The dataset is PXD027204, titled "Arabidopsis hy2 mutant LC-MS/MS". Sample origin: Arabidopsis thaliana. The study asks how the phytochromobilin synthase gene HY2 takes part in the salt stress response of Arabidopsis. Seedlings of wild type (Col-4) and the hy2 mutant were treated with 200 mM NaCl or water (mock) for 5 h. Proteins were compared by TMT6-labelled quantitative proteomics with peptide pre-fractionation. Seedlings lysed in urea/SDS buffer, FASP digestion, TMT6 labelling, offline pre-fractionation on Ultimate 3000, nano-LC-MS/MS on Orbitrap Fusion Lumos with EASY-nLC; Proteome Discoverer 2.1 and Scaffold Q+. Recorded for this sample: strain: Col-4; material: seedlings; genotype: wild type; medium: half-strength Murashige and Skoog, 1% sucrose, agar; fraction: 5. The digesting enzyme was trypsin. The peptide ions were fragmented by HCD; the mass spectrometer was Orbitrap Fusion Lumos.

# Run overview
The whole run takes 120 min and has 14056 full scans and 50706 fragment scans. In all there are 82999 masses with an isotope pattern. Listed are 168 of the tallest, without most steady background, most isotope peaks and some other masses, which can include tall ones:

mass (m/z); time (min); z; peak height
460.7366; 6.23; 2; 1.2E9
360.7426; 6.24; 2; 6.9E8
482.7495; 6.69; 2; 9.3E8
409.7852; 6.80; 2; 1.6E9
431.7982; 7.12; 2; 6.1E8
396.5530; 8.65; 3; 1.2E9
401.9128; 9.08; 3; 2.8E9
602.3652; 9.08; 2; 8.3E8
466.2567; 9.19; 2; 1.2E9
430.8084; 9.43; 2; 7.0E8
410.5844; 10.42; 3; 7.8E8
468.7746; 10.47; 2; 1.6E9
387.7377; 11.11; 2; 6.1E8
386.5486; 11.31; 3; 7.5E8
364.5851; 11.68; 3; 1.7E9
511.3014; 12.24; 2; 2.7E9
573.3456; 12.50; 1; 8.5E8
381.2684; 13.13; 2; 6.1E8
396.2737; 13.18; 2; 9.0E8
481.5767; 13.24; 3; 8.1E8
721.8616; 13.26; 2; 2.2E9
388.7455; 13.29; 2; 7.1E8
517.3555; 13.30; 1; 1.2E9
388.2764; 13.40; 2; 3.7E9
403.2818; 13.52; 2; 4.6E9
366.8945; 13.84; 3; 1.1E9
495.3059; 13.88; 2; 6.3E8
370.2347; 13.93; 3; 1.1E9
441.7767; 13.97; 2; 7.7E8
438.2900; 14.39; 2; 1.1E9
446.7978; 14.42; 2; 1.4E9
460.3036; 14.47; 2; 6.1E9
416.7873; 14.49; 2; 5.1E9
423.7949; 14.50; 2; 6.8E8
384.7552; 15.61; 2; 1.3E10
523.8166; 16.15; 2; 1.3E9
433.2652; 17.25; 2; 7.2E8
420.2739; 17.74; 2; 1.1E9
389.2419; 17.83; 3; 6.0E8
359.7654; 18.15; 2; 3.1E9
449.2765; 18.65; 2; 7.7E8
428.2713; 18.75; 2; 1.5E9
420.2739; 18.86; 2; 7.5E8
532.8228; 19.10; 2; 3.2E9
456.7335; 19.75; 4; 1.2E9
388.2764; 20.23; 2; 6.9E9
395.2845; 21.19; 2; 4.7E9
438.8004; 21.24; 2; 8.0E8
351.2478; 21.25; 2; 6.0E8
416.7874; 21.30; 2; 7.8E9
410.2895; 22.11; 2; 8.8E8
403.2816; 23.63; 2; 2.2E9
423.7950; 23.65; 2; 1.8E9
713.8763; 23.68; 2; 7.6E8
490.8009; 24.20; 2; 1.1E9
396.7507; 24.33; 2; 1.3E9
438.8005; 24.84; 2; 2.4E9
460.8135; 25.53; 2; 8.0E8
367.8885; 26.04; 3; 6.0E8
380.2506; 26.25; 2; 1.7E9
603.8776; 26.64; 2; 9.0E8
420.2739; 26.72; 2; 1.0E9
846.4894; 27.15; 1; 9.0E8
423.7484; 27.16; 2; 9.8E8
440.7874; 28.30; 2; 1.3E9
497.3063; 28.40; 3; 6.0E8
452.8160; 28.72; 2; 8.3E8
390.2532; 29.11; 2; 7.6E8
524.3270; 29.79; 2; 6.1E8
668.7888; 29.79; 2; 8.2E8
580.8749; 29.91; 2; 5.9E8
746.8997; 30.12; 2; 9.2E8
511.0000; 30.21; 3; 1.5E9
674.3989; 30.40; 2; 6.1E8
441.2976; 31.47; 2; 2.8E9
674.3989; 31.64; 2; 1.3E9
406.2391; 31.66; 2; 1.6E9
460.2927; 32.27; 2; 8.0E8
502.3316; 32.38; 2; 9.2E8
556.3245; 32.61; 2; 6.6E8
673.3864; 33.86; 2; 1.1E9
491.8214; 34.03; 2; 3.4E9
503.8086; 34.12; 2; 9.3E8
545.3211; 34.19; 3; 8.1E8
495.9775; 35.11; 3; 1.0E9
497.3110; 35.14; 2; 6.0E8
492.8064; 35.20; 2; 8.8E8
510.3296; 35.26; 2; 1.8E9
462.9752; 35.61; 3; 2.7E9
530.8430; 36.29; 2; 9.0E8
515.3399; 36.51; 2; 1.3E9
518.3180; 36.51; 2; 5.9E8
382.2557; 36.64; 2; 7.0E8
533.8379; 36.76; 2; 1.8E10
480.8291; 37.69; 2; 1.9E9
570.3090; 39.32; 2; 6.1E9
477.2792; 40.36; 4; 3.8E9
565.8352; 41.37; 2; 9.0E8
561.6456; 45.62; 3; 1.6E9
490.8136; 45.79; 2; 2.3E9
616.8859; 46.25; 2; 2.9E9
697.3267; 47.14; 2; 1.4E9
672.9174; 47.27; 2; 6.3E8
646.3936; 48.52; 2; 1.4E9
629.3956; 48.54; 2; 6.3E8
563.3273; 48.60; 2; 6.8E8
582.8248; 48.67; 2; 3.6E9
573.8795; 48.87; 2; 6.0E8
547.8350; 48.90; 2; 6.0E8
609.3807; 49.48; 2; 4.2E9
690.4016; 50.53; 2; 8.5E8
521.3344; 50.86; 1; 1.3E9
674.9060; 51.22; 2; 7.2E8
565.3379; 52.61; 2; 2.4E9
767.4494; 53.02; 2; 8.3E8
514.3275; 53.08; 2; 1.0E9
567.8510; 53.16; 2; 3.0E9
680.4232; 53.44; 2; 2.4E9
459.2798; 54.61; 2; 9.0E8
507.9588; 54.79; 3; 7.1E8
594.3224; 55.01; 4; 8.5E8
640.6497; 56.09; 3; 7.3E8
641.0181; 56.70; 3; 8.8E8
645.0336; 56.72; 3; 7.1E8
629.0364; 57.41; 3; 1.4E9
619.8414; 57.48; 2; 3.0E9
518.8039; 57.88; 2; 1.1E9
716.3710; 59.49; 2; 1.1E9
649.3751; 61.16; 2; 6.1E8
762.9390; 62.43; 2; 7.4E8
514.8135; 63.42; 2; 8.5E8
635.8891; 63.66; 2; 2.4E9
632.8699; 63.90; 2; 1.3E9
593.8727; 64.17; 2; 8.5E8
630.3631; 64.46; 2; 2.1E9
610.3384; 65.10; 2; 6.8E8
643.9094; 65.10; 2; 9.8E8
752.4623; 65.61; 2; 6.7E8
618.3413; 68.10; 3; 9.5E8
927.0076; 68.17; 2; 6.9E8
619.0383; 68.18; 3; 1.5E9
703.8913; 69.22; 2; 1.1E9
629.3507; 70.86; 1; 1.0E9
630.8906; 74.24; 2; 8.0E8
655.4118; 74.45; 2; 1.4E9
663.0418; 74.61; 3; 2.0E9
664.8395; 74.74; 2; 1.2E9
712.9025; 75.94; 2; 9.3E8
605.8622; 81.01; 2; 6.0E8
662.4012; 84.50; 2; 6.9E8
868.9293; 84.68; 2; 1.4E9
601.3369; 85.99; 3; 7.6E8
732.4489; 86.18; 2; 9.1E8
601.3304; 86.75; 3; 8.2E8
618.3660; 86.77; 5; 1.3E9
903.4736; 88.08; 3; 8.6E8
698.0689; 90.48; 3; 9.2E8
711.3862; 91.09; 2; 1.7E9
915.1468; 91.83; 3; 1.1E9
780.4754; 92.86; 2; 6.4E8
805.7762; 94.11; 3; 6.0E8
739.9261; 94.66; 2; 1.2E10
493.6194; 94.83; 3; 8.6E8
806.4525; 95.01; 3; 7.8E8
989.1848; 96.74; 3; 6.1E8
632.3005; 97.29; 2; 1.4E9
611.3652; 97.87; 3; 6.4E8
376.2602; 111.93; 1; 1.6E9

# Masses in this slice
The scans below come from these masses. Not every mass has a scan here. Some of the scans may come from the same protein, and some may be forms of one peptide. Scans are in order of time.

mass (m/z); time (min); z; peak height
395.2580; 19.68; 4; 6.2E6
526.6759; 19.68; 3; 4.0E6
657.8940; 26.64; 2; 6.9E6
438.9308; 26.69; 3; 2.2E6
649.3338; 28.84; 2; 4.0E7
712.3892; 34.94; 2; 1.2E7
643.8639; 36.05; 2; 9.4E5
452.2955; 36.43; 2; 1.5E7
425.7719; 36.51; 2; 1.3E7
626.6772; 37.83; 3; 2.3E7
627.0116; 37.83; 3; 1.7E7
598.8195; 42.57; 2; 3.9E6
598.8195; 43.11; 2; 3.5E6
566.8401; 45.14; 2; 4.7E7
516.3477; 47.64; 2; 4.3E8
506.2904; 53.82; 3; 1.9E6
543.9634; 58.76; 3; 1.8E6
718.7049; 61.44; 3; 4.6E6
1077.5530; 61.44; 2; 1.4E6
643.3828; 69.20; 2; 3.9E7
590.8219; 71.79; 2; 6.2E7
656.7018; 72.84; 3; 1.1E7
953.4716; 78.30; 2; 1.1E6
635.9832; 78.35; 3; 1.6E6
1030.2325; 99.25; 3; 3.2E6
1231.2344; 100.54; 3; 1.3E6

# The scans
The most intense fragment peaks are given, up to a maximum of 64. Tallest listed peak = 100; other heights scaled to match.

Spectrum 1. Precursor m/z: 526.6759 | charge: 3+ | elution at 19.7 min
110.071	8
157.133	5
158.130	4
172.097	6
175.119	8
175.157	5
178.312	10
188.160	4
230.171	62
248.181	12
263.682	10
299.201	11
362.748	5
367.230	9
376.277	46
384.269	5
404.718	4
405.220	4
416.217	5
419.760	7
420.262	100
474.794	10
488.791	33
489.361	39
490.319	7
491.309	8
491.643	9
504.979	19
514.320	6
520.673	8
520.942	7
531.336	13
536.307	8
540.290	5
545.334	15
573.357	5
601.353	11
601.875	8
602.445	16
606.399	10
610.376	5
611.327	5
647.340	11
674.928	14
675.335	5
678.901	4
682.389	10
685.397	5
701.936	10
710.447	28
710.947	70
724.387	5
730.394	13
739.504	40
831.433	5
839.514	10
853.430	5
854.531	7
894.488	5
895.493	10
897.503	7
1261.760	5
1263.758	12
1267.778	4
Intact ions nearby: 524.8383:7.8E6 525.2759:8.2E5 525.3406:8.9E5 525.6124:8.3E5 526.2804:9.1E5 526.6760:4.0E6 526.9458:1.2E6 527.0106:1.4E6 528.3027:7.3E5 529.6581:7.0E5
Likeliest peptide: [+229.1629]-HK[+229.1629]DHIIK[+229.1629]
Match confidence: 0.99
Fragment ions: Imm-H at 110.071, cleaved tag at 230.171, b2^2 at 362.748, b1 at 367.230, y1 at 376.277, b3^2 at 420.262, b4^2 at 488.791, y2 at 489.361, precursor-H2O^3 at 520.673, b5^2 at 545.334, b6^2 at 601.875, y3 at 602.445, y6^2 at 606.399, y4 at 739.504, b3 at 839.514, y5 at 854.531

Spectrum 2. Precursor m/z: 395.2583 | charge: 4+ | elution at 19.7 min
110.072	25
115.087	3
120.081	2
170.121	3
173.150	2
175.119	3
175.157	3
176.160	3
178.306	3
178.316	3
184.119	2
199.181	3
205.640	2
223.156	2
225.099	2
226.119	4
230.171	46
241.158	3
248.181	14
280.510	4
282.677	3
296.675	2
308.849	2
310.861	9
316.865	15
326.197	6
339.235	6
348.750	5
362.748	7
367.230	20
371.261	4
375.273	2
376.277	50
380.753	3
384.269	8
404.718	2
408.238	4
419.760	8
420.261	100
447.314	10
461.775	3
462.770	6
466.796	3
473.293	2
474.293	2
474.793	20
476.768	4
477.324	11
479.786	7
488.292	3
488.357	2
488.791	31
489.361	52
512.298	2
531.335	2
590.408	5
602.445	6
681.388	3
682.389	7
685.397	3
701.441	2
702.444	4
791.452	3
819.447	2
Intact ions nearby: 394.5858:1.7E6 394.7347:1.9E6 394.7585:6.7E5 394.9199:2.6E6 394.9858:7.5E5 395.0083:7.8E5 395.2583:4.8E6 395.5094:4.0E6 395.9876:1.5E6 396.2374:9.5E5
Same neutral mass as scan 1, at another charge and at about the same time. Recurring here: that scan's b1, b2^2, b3^2, b4^2, y1, y2 and y3.
Likeliest peptide: [+229.1629]-HK[+229.1629]DHIIK[+229.1629]
Match confidence: 0.99
Fragment ions: Imm-H at 110.072, b1^2 at 184.119, cleaved tag at 230.171, b3^3 at 280.510, b4^3 at 326.197, a1 at 339.235, b2^2 at 362.748, b1 at 367.230, y1 at 376.277, b3^2 at 420.261, internal K[+229.1629]D at 473.293, b4-H2O^2 at 479.786, b4^2 at 488.791, y2 at 489.361, y3 at 602.445

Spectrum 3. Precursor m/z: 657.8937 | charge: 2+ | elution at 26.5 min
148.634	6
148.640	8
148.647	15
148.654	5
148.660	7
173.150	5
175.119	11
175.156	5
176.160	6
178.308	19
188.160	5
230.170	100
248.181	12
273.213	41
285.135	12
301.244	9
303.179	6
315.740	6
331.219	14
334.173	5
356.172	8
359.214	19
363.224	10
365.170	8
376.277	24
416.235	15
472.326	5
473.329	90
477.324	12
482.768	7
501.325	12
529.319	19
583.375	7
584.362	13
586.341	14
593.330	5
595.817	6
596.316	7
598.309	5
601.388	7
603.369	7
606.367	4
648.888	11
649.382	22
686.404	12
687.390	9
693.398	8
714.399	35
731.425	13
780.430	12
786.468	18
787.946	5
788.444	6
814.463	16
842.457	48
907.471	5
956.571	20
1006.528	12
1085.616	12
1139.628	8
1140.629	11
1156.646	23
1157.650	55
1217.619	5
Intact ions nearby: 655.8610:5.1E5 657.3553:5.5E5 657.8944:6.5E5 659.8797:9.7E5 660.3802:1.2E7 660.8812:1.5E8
Likeliest peptide: [+229.1629]-EGLGQQPK[+229.1629]
Match confidence: 0.99
Fragment ions: cleaved tag at 230.170, a1 at 331.219, b1 at 359.214, y1 at 376.277, b2 at 416.235, y2 at 473.329, a3 at 501.325, b3 at 529.319, y3-H2O at 583.375, y3-NH3 at 584.362, b4 at 586.341, y3 at 601.388, precursor-H2O^2 at 648.888, precursor-NH3^2 at 649.382, a5 at 686.404, b5 at 714.399, y5 at 786.468, a6 at 814.463, b6 at 842.457, y7 at 956.571

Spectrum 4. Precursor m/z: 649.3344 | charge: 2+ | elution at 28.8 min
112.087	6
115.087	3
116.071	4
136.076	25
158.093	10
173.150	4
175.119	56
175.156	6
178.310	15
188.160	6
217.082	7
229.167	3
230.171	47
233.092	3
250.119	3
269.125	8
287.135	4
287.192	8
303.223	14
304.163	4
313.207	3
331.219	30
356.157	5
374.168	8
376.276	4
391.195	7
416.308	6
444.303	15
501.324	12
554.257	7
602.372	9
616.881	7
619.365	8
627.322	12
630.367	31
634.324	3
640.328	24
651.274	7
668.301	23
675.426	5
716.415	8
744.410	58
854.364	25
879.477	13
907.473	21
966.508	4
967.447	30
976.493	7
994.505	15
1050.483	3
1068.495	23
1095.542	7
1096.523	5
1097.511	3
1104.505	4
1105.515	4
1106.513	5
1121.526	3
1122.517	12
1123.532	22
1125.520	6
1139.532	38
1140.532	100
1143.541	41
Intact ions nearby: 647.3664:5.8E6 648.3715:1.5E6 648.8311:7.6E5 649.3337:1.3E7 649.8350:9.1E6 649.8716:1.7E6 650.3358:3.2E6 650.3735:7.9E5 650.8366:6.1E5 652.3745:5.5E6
Likeliest peptide: [+229.1629]-TLGENYSER
Match confidence: 0.99
Fragment ions: Imm-R-NH3 at 112.087, Imm-Y at 136.076, y1-NH3 at 158.093, y1 at 175.119, internal SE at 217.082, cleaved tag at 230.171, y2-NH3 at 287.135, a1 at 303.223, y2 at 304.163, b1 at 331.219, y3-NH3 at 374.168, y3 at 391.195, a2 at 416.308, b2 at 444.303, b3 at 501.324, y4 at 554.257, a4 at 602.372, b4 at 630.367, precursor-H2O^2 at 640.328, y5-NH3 at 651.274, y5 at 668.301, a5 at 716.415, b5 at 744.410, y7 at 854.364, a6 at 879.477, b6 at 907.473, a7 at 966.508, y8 at 967.447, b7-H2O at 976.493, b7 at 994.505, b8-NH3 at 1106.513

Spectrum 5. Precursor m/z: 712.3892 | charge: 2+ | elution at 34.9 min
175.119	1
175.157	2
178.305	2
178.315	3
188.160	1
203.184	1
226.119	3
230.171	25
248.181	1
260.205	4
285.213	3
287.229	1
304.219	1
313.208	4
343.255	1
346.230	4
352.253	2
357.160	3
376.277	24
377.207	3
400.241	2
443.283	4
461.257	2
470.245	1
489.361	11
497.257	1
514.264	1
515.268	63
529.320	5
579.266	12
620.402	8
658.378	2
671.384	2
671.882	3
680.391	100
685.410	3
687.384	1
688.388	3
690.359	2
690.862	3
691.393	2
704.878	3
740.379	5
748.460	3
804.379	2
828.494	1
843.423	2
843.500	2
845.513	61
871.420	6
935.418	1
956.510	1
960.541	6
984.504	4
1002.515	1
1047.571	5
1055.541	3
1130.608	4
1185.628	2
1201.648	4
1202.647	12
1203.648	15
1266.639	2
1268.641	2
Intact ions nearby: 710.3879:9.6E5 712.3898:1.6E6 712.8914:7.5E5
Likeliest peptide: [+229.1629]-M[+15.9949]SDPQMIK[+229.1629]
Match confidence: 0.99
Fragment ions: cleaved tag at 230.171, internal PQM at 357.160, y1 at 376.277, b1 at 377.207, b2-CH4SO at 400.241, internal PQMI at 470.245, y2 at 489.361, b3-CH4SO at 515.268, b3 at 579.266, y3 at 620.402, precursor-CH4SO^2 at 680.391, b5-CH4SO at 740.379, y4 at 748.460, b5 at 804.379, y5-NH3 at 828.494, y5 at 845.513, b6-CH4SO at 871.420, b6 at 935.418, y6 at 960.541, b7-CH4SO at 984.504, y7 at 1047.571

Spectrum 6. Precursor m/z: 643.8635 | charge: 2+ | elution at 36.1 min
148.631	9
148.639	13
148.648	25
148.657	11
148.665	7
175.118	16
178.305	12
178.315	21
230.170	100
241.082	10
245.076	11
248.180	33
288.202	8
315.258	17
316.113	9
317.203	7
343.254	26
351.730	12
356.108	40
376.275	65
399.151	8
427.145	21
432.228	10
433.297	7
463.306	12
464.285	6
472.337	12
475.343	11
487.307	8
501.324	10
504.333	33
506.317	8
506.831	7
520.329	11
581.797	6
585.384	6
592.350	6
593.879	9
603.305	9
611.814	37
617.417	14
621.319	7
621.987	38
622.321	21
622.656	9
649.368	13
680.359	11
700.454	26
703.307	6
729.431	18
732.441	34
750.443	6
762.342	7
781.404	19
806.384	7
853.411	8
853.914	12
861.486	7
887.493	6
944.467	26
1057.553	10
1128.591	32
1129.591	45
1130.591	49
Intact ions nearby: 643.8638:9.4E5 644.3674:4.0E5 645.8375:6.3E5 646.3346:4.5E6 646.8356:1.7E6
Likeliest peptide: [+229.1629]-LYTC[+57.0215]SGK[+229.1629]
Match confidence: 0.99
Fragment ions: cleaved tag at 230.170, a1 at 315.258, b1 at 343.254, y1 at 376.275, y2 at 433.297, b2 at 506.317, y3 at 520.329, y4 at 680.359, y5 at 781.404, y6 at 944.467

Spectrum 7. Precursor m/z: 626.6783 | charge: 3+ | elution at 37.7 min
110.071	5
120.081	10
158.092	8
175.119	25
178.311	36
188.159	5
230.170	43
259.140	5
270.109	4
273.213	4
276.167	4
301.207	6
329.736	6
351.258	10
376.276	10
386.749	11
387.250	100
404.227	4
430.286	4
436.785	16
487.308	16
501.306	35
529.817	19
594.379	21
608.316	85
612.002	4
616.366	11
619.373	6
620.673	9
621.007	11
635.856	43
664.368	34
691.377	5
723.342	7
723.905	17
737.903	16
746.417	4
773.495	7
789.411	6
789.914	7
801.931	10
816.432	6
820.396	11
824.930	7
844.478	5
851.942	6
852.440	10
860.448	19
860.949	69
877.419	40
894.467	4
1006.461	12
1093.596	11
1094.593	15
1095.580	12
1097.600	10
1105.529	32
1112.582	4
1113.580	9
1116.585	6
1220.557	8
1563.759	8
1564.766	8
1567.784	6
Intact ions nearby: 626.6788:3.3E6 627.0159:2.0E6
Likeliest peptide: [+229.1629]-AK[+229.1629]DVEGPDGFQTR
Match confidence: 0.99
Fragment ions: Imm-F at 120.081, y1-NH3 at 158.092, y1 at 175.119, cleaved tag at 230.170, y2-NH3 at 259.140, internal GPD at 270.109, a1 at 273.213, y2 at 276.167, b1 at 301.207, b2^2 at 329.736, b3^2 at 387.250, y3 at 404.227, b4^2 at 436.785, b5^2 at 501.306, b6^2 at 529.817, y5 at 608.316, precursor-H2O^3 at 620.673, precursor-NH3^3 at 621.007, b8^2 at 635.856, b9^2 at 664.368, y6 at 723.342, b10^2 at 737.903, b3 at 773.495, y12^2 at 789.411, y12^2 isotope at 789.914, b11^2 at 801.931, y7 at 820.396, y8 at 877.419, y9 at 1006.461, y10 at 1105.529, y11 at 1220.557

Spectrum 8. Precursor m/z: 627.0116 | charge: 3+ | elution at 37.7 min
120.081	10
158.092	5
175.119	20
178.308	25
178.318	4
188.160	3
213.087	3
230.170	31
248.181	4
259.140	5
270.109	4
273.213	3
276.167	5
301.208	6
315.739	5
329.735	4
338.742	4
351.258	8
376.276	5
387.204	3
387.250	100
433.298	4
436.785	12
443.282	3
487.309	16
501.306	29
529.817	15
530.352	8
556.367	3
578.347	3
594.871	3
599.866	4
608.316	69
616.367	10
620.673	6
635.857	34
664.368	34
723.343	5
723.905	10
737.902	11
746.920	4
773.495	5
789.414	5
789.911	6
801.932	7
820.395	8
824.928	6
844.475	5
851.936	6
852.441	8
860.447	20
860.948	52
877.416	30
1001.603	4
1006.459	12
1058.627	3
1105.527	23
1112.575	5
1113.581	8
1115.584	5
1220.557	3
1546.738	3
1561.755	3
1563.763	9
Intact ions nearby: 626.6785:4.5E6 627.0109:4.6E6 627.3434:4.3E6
Likeliest peptide: [+229.1629]-AK[+229.1629]DVEGPDGFQTR picked at isotope +1
Match confidence: 0.99
Fragment ions: Imm-F at 120.081, y1-NH3 at 158.092, y1 at 175.119, internal PD at 213.087, cleaved tag at 230.170, y2-NH3 at 259.140, internal GPD at 270.109, a1 at 273.213, y2 at 276.167, b1 at 301.208, b2^2 at 329.735, b3^2 at 387.250, b4^2 at 436.785, b5^2 at 501.306, b6^2 at 529.817, b7^2 at 578.347, y5 at 608.316, precursor-H2O^3 at 620.673, b8^2 at 635.857, b9^2 at 664.368, y6 at 723.343, b10^2 at 737.902, b3 at 773.495, y12^2 at 789.414, y12^2 isotope at 789.911, b11^2 at 801.932, y7 at 820.395, y8 at 877.416, b5 at 1001.603, y9 at 1006.459, b6 at 1058.627, y10 at 1105.527, y11 at 1220.557

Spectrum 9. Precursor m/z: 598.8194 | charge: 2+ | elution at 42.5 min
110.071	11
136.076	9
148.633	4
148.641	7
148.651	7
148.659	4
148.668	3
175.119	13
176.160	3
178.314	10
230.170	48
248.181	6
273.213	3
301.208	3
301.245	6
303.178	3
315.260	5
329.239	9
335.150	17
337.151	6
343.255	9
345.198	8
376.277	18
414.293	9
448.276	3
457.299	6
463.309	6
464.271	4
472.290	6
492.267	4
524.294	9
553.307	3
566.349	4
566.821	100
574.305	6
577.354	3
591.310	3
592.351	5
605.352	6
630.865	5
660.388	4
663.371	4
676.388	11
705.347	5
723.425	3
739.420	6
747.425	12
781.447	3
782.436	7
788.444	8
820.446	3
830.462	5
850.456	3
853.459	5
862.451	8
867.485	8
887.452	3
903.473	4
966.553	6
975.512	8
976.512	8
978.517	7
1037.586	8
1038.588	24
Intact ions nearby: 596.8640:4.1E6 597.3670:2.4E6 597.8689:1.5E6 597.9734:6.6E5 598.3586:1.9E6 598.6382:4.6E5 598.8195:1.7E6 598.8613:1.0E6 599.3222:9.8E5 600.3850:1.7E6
Likeliest peptide: [+229.1629]-DFLAAM[+15.9949]QR
Match confidence: 0.90
Fragment ions: y1 at 175.119, cleaved tag at 230.170, y2 at 303.178, b1 at 345.198, a2 at 464.271, b2 at 492.267, precursor-CH4SO^2 at 566.821, a3 at 577.354, b3 at 605.352, b4 at 676.388, b5 at 747.425, y7-CH4SO at 788.444, b6-CH4SO at 830.462

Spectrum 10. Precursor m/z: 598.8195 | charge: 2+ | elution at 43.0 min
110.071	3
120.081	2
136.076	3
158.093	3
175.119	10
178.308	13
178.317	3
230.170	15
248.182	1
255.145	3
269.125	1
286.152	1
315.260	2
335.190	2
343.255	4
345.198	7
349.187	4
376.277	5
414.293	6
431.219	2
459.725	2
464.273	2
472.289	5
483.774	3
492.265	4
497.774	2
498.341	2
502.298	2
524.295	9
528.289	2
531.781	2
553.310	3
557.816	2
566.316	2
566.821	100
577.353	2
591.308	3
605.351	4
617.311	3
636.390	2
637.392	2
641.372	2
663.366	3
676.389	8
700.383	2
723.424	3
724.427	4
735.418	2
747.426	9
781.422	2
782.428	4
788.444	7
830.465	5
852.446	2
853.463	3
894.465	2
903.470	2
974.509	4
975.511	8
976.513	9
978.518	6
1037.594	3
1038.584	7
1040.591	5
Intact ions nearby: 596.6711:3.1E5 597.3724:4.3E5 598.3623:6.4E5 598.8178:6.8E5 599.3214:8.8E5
The same precursor as scan 9. Recurring here: that scan's b1, b2, b3, b4, b5 and y1.
Likeliest peptide: [+229.1629]-DFLAAM[+15.9949]QR
Match confidence: 0.99
Fragment ions: Imm-F at 120.081, y1-NH3 at 158.093, y1 at 175.119, cleaved tag at 230.170, y2-NH3 at 286.152, b1 at 345.198, a2 at 464.273, b2 at 492.265, y5-CH4SO at 528.289, precursor-CH4SO^2 at 566.821, a3 at 577.353, b3 at 605.351, y6-CH4SO at 641.372, b4 at 676.389, b5 at 747.426, y7-CH4SO at 788.444, b6-CH4SO at 830.465, y7 at 852.446, b6 at 894.465

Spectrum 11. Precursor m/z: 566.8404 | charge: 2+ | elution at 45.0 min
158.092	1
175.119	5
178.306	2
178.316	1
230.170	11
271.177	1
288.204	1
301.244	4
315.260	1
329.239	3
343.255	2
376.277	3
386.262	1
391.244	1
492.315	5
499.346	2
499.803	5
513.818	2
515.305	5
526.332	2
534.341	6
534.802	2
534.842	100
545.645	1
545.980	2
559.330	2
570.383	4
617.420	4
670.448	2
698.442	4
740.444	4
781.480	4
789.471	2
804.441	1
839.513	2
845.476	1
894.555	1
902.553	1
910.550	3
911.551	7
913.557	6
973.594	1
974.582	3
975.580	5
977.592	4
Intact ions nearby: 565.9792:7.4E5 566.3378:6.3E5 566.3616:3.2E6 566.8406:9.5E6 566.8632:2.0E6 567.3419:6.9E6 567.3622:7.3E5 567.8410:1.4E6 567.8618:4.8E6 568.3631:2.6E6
Likeliest peptide: [+229.1629]-VGLAQM[+15.9949]LR
Match confidence: 0.90
Fragment ions: y1-NH3 at 158.092, y1 at 175.119, cleaved tag at 230.170, y2-NH3 at 271.177, y2 at 288.204, a1 at 301.244, b1 at 329.239, b2 at 386.262, b3 at 499.346, precursor-CH4SO^2 at 534.842, b4 at 570.383, a5 at 670.448, b5 at 698.442, y7-CH4SO at 740.444, b6-CH4SO at 781.480, y7 at 804.441, b6 at 845.476

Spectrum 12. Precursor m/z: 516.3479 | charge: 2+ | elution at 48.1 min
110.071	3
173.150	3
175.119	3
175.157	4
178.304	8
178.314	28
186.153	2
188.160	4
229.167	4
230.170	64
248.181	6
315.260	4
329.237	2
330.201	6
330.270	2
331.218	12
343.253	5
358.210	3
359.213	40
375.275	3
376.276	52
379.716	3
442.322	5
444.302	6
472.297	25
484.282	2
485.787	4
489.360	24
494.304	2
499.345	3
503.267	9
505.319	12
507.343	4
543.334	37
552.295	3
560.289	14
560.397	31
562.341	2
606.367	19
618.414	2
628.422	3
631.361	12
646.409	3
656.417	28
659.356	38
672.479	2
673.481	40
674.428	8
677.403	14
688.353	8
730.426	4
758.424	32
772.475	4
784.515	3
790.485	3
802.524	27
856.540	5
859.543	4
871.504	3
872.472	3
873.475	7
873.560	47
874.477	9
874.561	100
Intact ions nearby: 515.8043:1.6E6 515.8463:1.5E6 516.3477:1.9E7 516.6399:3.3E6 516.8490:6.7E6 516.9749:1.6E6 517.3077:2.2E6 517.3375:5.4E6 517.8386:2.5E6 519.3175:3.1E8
Likeliest peptide: no reliable match

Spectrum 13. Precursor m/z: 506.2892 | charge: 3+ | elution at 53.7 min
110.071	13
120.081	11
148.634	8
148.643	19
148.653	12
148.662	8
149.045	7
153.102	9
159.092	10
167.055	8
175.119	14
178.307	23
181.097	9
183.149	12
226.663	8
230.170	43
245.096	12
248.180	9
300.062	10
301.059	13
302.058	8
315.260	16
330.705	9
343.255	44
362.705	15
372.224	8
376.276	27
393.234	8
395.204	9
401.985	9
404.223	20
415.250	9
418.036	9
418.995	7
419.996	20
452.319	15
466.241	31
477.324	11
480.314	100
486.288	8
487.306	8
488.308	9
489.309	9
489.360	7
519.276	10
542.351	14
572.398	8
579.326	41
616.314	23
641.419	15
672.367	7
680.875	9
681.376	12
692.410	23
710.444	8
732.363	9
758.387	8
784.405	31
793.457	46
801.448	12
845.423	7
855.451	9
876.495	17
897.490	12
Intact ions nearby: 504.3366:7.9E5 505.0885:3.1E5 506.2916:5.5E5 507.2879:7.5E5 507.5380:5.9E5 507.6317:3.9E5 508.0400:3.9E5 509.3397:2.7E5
Likeliest peptide: [+229.1629]-IHPM[+15.9949]TIIAGYR
Match confidence: 0.99
Fragment ions: Imm-H at 110.071, y1 at 175.119, cleaved tag at 230.170, a1 at 315.260, b1 at 343.255, b4^2 at 362.705, y3 at 395.204, b5-H2O^2 at 404.223, a2 at 452.319, y4 at 466.241, b2 at 480.314, y9^2 at 519.276, y5 at 579.326, y6 at 692.410, y7 at 793.457, y8-CH4SO at 876.495

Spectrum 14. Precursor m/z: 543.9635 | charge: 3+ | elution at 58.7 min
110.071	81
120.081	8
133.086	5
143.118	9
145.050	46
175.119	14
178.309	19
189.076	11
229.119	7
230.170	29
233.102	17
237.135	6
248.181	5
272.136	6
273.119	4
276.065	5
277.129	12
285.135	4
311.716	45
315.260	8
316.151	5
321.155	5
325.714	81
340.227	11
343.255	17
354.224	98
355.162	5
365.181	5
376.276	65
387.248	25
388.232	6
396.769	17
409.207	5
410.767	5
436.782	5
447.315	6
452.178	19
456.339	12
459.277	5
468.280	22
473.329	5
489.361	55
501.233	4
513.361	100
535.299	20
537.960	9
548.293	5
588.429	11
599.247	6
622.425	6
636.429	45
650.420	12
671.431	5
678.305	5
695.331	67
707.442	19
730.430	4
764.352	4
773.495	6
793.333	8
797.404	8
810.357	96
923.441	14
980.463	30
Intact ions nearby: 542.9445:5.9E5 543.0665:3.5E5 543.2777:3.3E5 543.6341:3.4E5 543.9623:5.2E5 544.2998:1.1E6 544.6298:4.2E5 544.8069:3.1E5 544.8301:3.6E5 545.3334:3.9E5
Likeliest peptide: [+229.1629]-IIGHGIN[+0.9840]C[+57.0215]FVNR
Match confidence: 0.99
Fragment ions: Imm-H at 110.071, Imm-F at 120.081, y1 at 175.119, internal IN[+0.9840] at 229.119, cleaved tag at 230.170, y2-NH3 at 272.136, internal N[+0.9840]C[+57.0215] at 276.065, a1 at 315.260, b4^2 at 325.714, b1 at 343.255, b5^2 at 354.224, y3 at 388.232, b6^2 at 410.767, b2 at 456.339, b7-H2O^2 at 459.277, b7^2 at 468.280, b3 at 513.361, y4 at 535.299, precursor-H2O^3 at 537.960, b8^2 at 548.293, a4 at 622.425, b4 at 650.420, y5-NH3 at 678.305, y5 at 695.331, b5 at 707.442, y6-NH3 at 793.333, y6 at 810.357, y7 at 923.441, y8 at 980.463

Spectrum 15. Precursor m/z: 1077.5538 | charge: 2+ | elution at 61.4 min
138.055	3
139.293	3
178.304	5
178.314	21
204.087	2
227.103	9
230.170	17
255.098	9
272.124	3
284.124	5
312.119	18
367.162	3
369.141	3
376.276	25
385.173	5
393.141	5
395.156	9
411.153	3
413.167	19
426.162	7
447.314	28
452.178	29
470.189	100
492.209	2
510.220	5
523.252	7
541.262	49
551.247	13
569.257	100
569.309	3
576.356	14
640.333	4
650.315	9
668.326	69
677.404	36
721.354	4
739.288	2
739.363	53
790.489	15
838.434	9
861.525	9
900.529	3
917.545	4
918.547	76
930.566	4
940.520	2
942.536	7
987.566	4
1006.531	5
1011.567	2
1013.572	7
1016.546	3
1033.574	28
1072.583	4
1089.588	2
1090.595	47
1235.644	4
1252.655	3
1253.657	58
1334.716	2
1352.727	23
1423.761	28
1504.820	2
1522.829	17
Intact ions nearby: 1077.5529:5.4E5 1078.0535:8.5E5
Likeliest peptide: [+42.0106]-M[+15.9949]EGTGVVAVYGNGAITEAK[+229.1629]
Match confidence: 0.90
Fragment ions: cleaved tag at 230.170, b2-CH4SO at 255.098, b3-CH4SO at 312.119, y1 at 376.276, b4-CH4SO at 413.167, y2 at 447.314, b5-CH4SO at 470.189, b6-CH4SO at 569.257, y3 at 576.356, b7-CH4SO at 668.326, y4 at 677.404, b8-CH4SO at 739.363, y5 at 790.489, b9-CH4SO at 838.434, y6 at 861.525, y7-H2O at 900.529, y7 at 918.547, y9-NH3 at 1072.583, y10-NH3 at 1235.644, y11-NH3 at 1334.716, y13-NH3 at 1504.820

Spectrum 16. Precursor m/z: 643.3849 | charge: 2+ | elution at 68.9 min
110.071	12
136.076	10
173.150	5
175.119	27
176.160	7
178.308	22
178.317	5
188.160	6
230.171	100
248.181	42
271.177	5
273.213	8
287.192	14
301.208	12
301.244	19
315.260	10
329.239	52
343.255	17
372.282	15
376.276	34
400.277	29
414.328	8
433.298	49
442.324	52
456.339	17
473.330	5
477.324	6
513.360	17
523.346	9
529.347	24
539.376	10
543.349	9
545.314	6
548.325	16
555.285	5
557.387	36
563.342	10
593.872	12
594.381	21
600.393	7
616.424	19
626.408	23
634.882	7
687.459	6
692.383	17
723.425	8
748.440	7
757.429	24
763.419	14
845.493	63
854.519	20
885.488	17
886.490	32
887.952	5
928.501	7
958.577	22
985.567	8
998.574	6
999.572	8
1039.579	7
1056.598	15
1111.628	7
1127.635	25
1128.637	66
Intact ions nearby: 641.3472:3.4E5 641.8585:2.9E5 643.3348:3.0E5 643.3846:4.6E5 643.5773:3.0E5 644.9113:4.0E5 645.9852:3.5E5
Likeliest peptide: [+229.1629]-GIYEAFK[+229.1629]
Match confidence: 0.99
Fragment ions: Imm-Y at 136.076, cleaved tag at 230.171, b1 at 287.192, a2 at 372.282, y1 at 376.276, b2 at 400.277, y2 at 523.346, b3 at 563.342, y3 at 594.381, b4 at 692.383, y4 at 723.425, b5 at 763.419, y5 at 886.490, y6 at 999.572

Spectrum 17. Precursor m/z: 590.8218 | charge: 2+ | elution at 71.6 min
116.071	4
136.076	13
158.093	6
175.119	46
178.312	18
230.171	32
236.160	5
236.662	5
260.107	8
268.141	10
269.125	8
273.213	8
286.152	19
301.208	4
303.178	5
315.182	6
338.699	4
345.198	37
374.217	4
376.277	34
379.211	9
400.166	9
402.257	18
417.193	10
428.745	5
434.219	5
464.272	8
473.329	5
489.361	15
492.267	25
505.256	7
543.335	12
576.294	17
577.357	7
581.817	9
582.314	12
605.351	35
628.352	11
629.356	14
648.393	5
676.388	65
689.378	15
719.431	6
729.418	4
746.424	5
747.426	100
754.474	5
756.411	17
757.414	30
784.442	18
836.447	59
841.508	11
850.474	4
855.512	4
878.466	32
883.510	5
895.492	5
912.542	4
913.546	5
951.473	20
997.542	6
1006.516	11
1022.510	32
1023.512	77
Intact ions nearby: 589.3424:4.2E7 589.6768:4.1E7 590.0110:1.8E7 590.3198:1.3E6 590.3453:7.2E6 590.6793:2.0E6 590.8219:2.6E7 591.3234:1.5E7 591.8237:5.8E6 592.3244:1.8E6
Against scan 9, this peptide measures about 16.00 Da lighter. Shared peaks include scan 9's b1, b2, b3, b4, b5, y1 and y2.
Likeliest peptide: [+229.1629]-DFLAAMQR
Match confidence: 0.99
Fragment ions: y1-NH3 at 158.093, y1 at 175.119, cleaved tag at 230.171, internal MQ at 260.107, y2-NH3 at 286.152, y2 at 303.178, b1 at 345.198, y3-NH3 at 417.193, y3 at 434.219, a2 at 464.272, b2 at 492.267, y4 at 505.256, y5 at 576.294, a3 at 577.357, precursor-H2O^2 at 581.817, precursor-NH3^2 at 582.314, b3 at 605.351, a4 at 648.393, b4 at 676.388, y6 at 689.378, a5 at 719.431, b5-H2O at 729.418, b5 at 747.426, y7 at 836.447, a6 at 850.474, b6 at 878.466, b7 at 1006.516

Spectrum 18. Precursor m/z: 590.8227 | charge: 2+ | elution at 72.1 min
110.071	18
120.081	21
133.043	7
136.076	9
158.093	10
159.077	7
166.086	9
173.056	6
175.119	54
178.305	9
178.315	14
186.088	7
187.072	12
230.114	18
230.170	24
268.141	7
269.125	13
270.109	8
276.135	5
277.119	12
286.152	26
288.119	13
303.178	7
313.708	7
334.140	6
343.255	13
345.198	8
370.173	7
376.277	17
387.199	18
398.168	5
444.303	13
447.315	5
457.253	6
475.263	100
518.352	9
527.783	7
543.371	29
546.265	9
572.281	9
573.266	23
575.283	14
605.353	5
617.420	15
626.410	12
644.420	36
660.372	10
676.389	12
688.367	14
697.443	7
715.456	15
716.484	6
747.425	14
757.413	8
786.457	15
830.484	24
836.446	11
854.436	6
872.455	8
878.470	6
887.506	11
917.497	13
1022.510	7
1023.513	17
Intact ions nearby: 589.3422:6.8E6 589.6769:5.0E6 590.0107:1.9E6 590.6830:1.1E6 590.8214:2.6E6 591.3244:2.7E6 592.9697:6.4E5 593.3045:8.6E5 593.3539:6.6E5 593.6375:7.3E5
The same precursor as scan 17. Shared peaks include that scan's b1, b3, b4, b5, b6, y1, y2 and y7.
Likeliest peptide: [+229.1629]-DFLAAMQR
Match confidence: 0.99
Fragment ions: Imm-F at 120.081, y1-NH3 at 158.093, y1 at 175.119, cleaved tag at 230.170, y2-NH3 at 286.152, y2 at 303.178, b1 at 345.198, b3 at 605.353, b4 at 676.389, b5 at 747.425, y7 at 836.446, b6 at 878.470

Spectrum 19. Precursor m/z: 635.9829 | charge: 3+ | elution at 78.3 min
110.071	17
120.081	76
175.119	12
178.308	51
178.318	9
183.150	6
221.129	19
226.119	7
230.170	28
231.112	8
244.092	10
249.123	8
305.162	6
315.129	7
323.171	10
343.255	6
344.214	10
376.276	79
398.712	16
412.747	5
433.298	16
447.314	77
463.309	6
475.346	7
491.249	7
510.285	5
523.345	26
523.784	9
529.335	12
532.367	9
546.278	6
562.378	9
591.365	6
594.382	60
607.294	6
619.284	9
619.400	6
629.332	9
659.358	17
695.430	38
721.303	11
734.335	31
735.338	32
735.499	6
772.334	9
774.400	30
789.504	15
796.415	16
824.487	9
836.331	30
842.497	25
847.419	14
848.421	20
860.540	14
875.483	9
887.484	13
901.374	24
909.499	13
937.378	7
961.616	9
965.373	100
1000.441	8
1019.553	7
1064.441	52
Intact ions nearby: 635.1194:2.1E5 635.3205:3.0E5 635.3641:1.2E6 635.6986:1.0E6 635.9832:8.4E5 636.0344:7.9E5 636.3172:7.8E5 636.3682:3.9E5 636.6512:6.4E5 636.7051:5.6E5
Likeliest peptide: [+229.1629]-NM[+15.9949]DDDEVFTFAK[+229.1629]
Match confidence: 0.99
Fragment ions: Imm-F at 120.081, internal FT-CO at 221.129, cleaved tag at 230.170, internal FT-H2O at 231.112, internal FT at 249.123, b1 at 344.214, y1 at 376.276, y5-H2O^2 at 412.747, y2 at 447.314, b2 at 491.249, y3 at 594.382, y4 at 695.430, b4 at 721.303, b5-CH4SO at 772.334, y5-H2O at 824.487, b5 at 836.331, y5 at 842.497, b6-CH4SO at 901.374, a6 at 937.378, b6 at 965.373, b7-CH4SO at 1000.441, b7 at 1064.441

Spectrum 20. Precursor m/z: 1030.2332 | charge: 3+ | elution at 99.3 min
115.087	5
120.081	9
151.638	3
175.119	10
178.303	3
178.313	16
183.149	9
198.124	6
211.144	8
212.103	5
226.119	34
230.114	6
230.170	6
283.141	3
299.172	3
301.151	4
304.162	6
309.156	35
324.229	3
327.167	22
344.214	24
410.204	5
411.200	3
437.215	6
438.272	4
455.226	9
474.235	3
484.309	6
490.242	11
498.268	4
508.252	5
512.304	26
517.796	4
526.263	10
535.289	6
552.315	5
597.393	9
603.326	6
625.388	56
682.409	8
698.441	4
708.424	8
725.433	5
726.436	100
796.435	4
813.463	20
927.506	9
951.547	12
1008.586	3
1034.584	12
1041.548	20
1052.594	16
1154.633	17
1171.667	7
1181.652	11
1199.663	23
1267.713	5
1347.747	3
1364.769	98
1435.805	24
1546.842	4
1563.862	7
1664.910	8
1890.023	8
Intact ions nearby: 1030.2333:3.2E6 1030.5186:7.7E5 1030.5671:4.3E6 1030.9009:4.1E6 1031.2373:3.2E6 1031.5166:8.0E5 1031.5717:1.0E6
Likeliest peptide: [+229.1629]-NPAITPQTFPQTQAPIINNPLLWER
Match confidence: 0.99
Fragment ions: Imm-F at 120.081, y1 at 175.119, internal PI-CO at 183.149, internal PQ-CO at 198.124, internal PI at 211.144, internal NP at 212.103, internal PQ at 226.119, internal QT at 230.114, cleaved tag at 230.170, internal TQA-H2O at 283.141, internal TQA at 301.151, y2 at 304.162, internal TPQ-H2O at 309.156, internal PII at 324.229, internal TPQ at 327.167, b1 at 344.214, internal PIIN at 438.272, internal PQTQ at 455.226, internal PQTF at 474.235, a3 at 484.309, y3 at 490.242, b3 at 512.304, internal PQTQA at 526.263, internal PIINN at 552.315, a4 at 597.393, y4 at 603.326, b4 at 625.388, a5 at 698.441, b5-H2O at 708.424, b5 at 726.436, y6-NH3 at 796.435, y6 at 813.463, y7 at 927.506, b7 at 951.547, b8-H2O at 1034.584, y8 at 1041.548, b8 at 1052.594, y9 at 1154.633, a9 at 1171.667, b9-H2O at 1181.652, b9 at 1199.663, y10 at 1267.713, y11-NH3 at 1347.747, y11 at 1364.769, y12 at 1435.805, y13-NH3 at 1546.842, y13 at 1563.862, y14 at 1664.910, y16 at 1890.023

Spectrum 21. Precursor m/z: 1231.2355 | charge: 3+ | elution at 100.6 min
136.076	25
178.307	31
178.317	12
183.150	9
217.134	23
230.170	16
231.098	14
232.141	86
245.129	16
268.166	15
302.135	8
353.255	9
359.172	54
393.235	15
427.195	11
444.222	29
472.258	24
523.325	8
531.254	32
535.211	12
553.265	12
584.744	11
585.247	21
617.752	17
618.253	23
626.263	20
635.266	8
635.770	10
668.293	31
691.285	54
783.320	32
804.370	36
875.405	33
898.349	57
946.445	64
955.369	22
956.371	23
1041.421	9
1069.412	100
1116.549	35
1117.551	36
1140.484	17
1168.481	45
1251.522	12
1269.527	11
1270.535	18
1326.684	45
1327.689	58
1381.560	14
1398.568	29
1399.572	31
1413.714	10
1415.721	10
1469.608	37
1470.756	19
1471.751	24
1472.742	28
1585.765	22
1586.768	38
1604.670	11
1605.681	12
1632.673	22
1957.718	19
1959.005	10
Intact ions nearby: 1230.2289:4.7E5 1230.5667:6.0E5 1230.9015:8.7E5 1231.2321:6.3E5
Likeliest peptide: unassigned

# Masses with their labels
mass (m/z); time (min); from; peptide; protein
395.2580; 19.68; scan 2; [+229.1629]-HK[+229.1629]DHIIK[+229.1629]; Similarity to transcription regulator (Q9FK48)
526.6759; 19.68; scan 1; [+229.1629]-HK[+229.1629]DHIIK[+229.1629]; Similarity to transcription regulator (Q9FK48)
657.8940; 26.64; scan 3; [+229.1629]-EGLGQQPK[+229.1629]; Similarity to transcription regulator (Q9FK48)
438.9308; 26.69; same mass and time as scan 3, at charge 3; [+229.1629]-EGLGQQPK[+229.1629]; Similarity to transcription regulator (Q9FK48)
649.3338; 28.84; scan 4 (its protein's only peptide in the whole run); [+229.1629]-TLGENYSER; PHB2 (rests on one peptide)
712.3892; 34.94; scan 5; [+229.1629]-M[+15.9949]SDPQMIK[+229.1629]; PDX13
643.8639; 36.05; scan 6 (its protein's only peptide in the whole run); [+229.1629]-LYTC[+57.0215]SGK[+229.1629]; At5g40530 (rests on one peptide)
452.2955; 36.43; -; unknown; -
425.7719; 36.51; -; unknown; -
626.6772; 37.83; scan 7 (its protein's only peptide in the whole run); [+229.1629]-AK[+229.1629]DVEGPDGFQTR; PIP2-3 (rests on one peptide)
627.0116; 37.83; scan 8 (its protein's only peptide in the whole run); [+229.1629]-AK[+229.1629]DVEGPDGFQTR picked at isotope +1; PIP2-3 (rests on one peptide)
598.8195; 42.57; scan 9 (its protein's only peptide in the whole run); [+229.1629]-DFLAAM[+15.9949]QR; RPL4 (rests on one peptide)
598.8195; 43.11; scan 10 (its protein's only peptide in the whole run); [+229.1629]-DFLAAM[+15.9949]QR; RPL4 (rests on one peptide)
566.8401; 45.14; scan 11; [+229.1629]-VGLAQM[+15.9949]LR; PDX13 (or a close relative)
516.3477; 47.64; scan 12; unknown; -
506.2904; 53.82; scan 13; [+229.1629]-IHPM[+15.9949]TIIAGYR; CCT2
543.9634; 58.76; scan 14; [+229.1629]-IIGHGIN[+0.9840]C[+57.0215]FVNR; CCT2
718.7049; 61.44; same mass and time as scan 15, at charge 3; [+42.0106]-M[+15.9949]EGTGVVAVYGNGAITEAK[+229.1629]; PDX13
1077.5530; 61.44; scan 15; [+42.0106]-M[+15.9949]EGTGVVAVYGNGAITEAK[+229.1629]; PDX13
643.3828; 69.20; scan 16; [+229.1629]-GIYEAFK[+229.1629]; CCT2
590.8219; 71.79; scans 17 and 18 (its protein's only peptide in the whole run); [+229.1629]-DFLAAMQR; RPL4 (rests on one peptide)
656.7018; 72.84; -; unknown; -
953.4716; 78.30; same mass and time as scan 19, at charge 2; [+229.1629]-NM[+15.9949]DDDEVFTFAK[+229.1629]; PDX13 (or a close relative)
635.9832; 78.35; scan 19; [+229.1629]-NM[+15.9949]DDDEVFTFAK[+229.1629]; PDX13 (or a close relative)
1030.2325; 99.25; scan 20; [+229.1629]-NPAITPQTFPQTQAPIINNPLLWER; Similarity to transcription regulator (Q9FK48)
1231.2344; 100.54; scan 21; unknown; -

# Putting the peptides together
- Scans 1, 2, 3 and 20: 3 peptides of Similarity to transcription regulator (Q9FK48). These scans cover residues 113-120, 178-184 and 763-787 of its 889 residues.
- Scans 5, 11, 15 and 19: 4 peptides of Pyridoxal 5'-phosphate synthase subunit PDX1.3 (PDX13, Q8L940). These scans cover residues 1-19, 27-34, 77-84 and 192-203 of its 309 residues. 2 of the peptides could also come from a close relative.
- Scans 13, 14 and 16: 3 peptides of T-complex protein 1 subunit beta (CCT2, Q940P8). These scans cover residues 116-126, 277-288 and 487-493 of its 527 residues.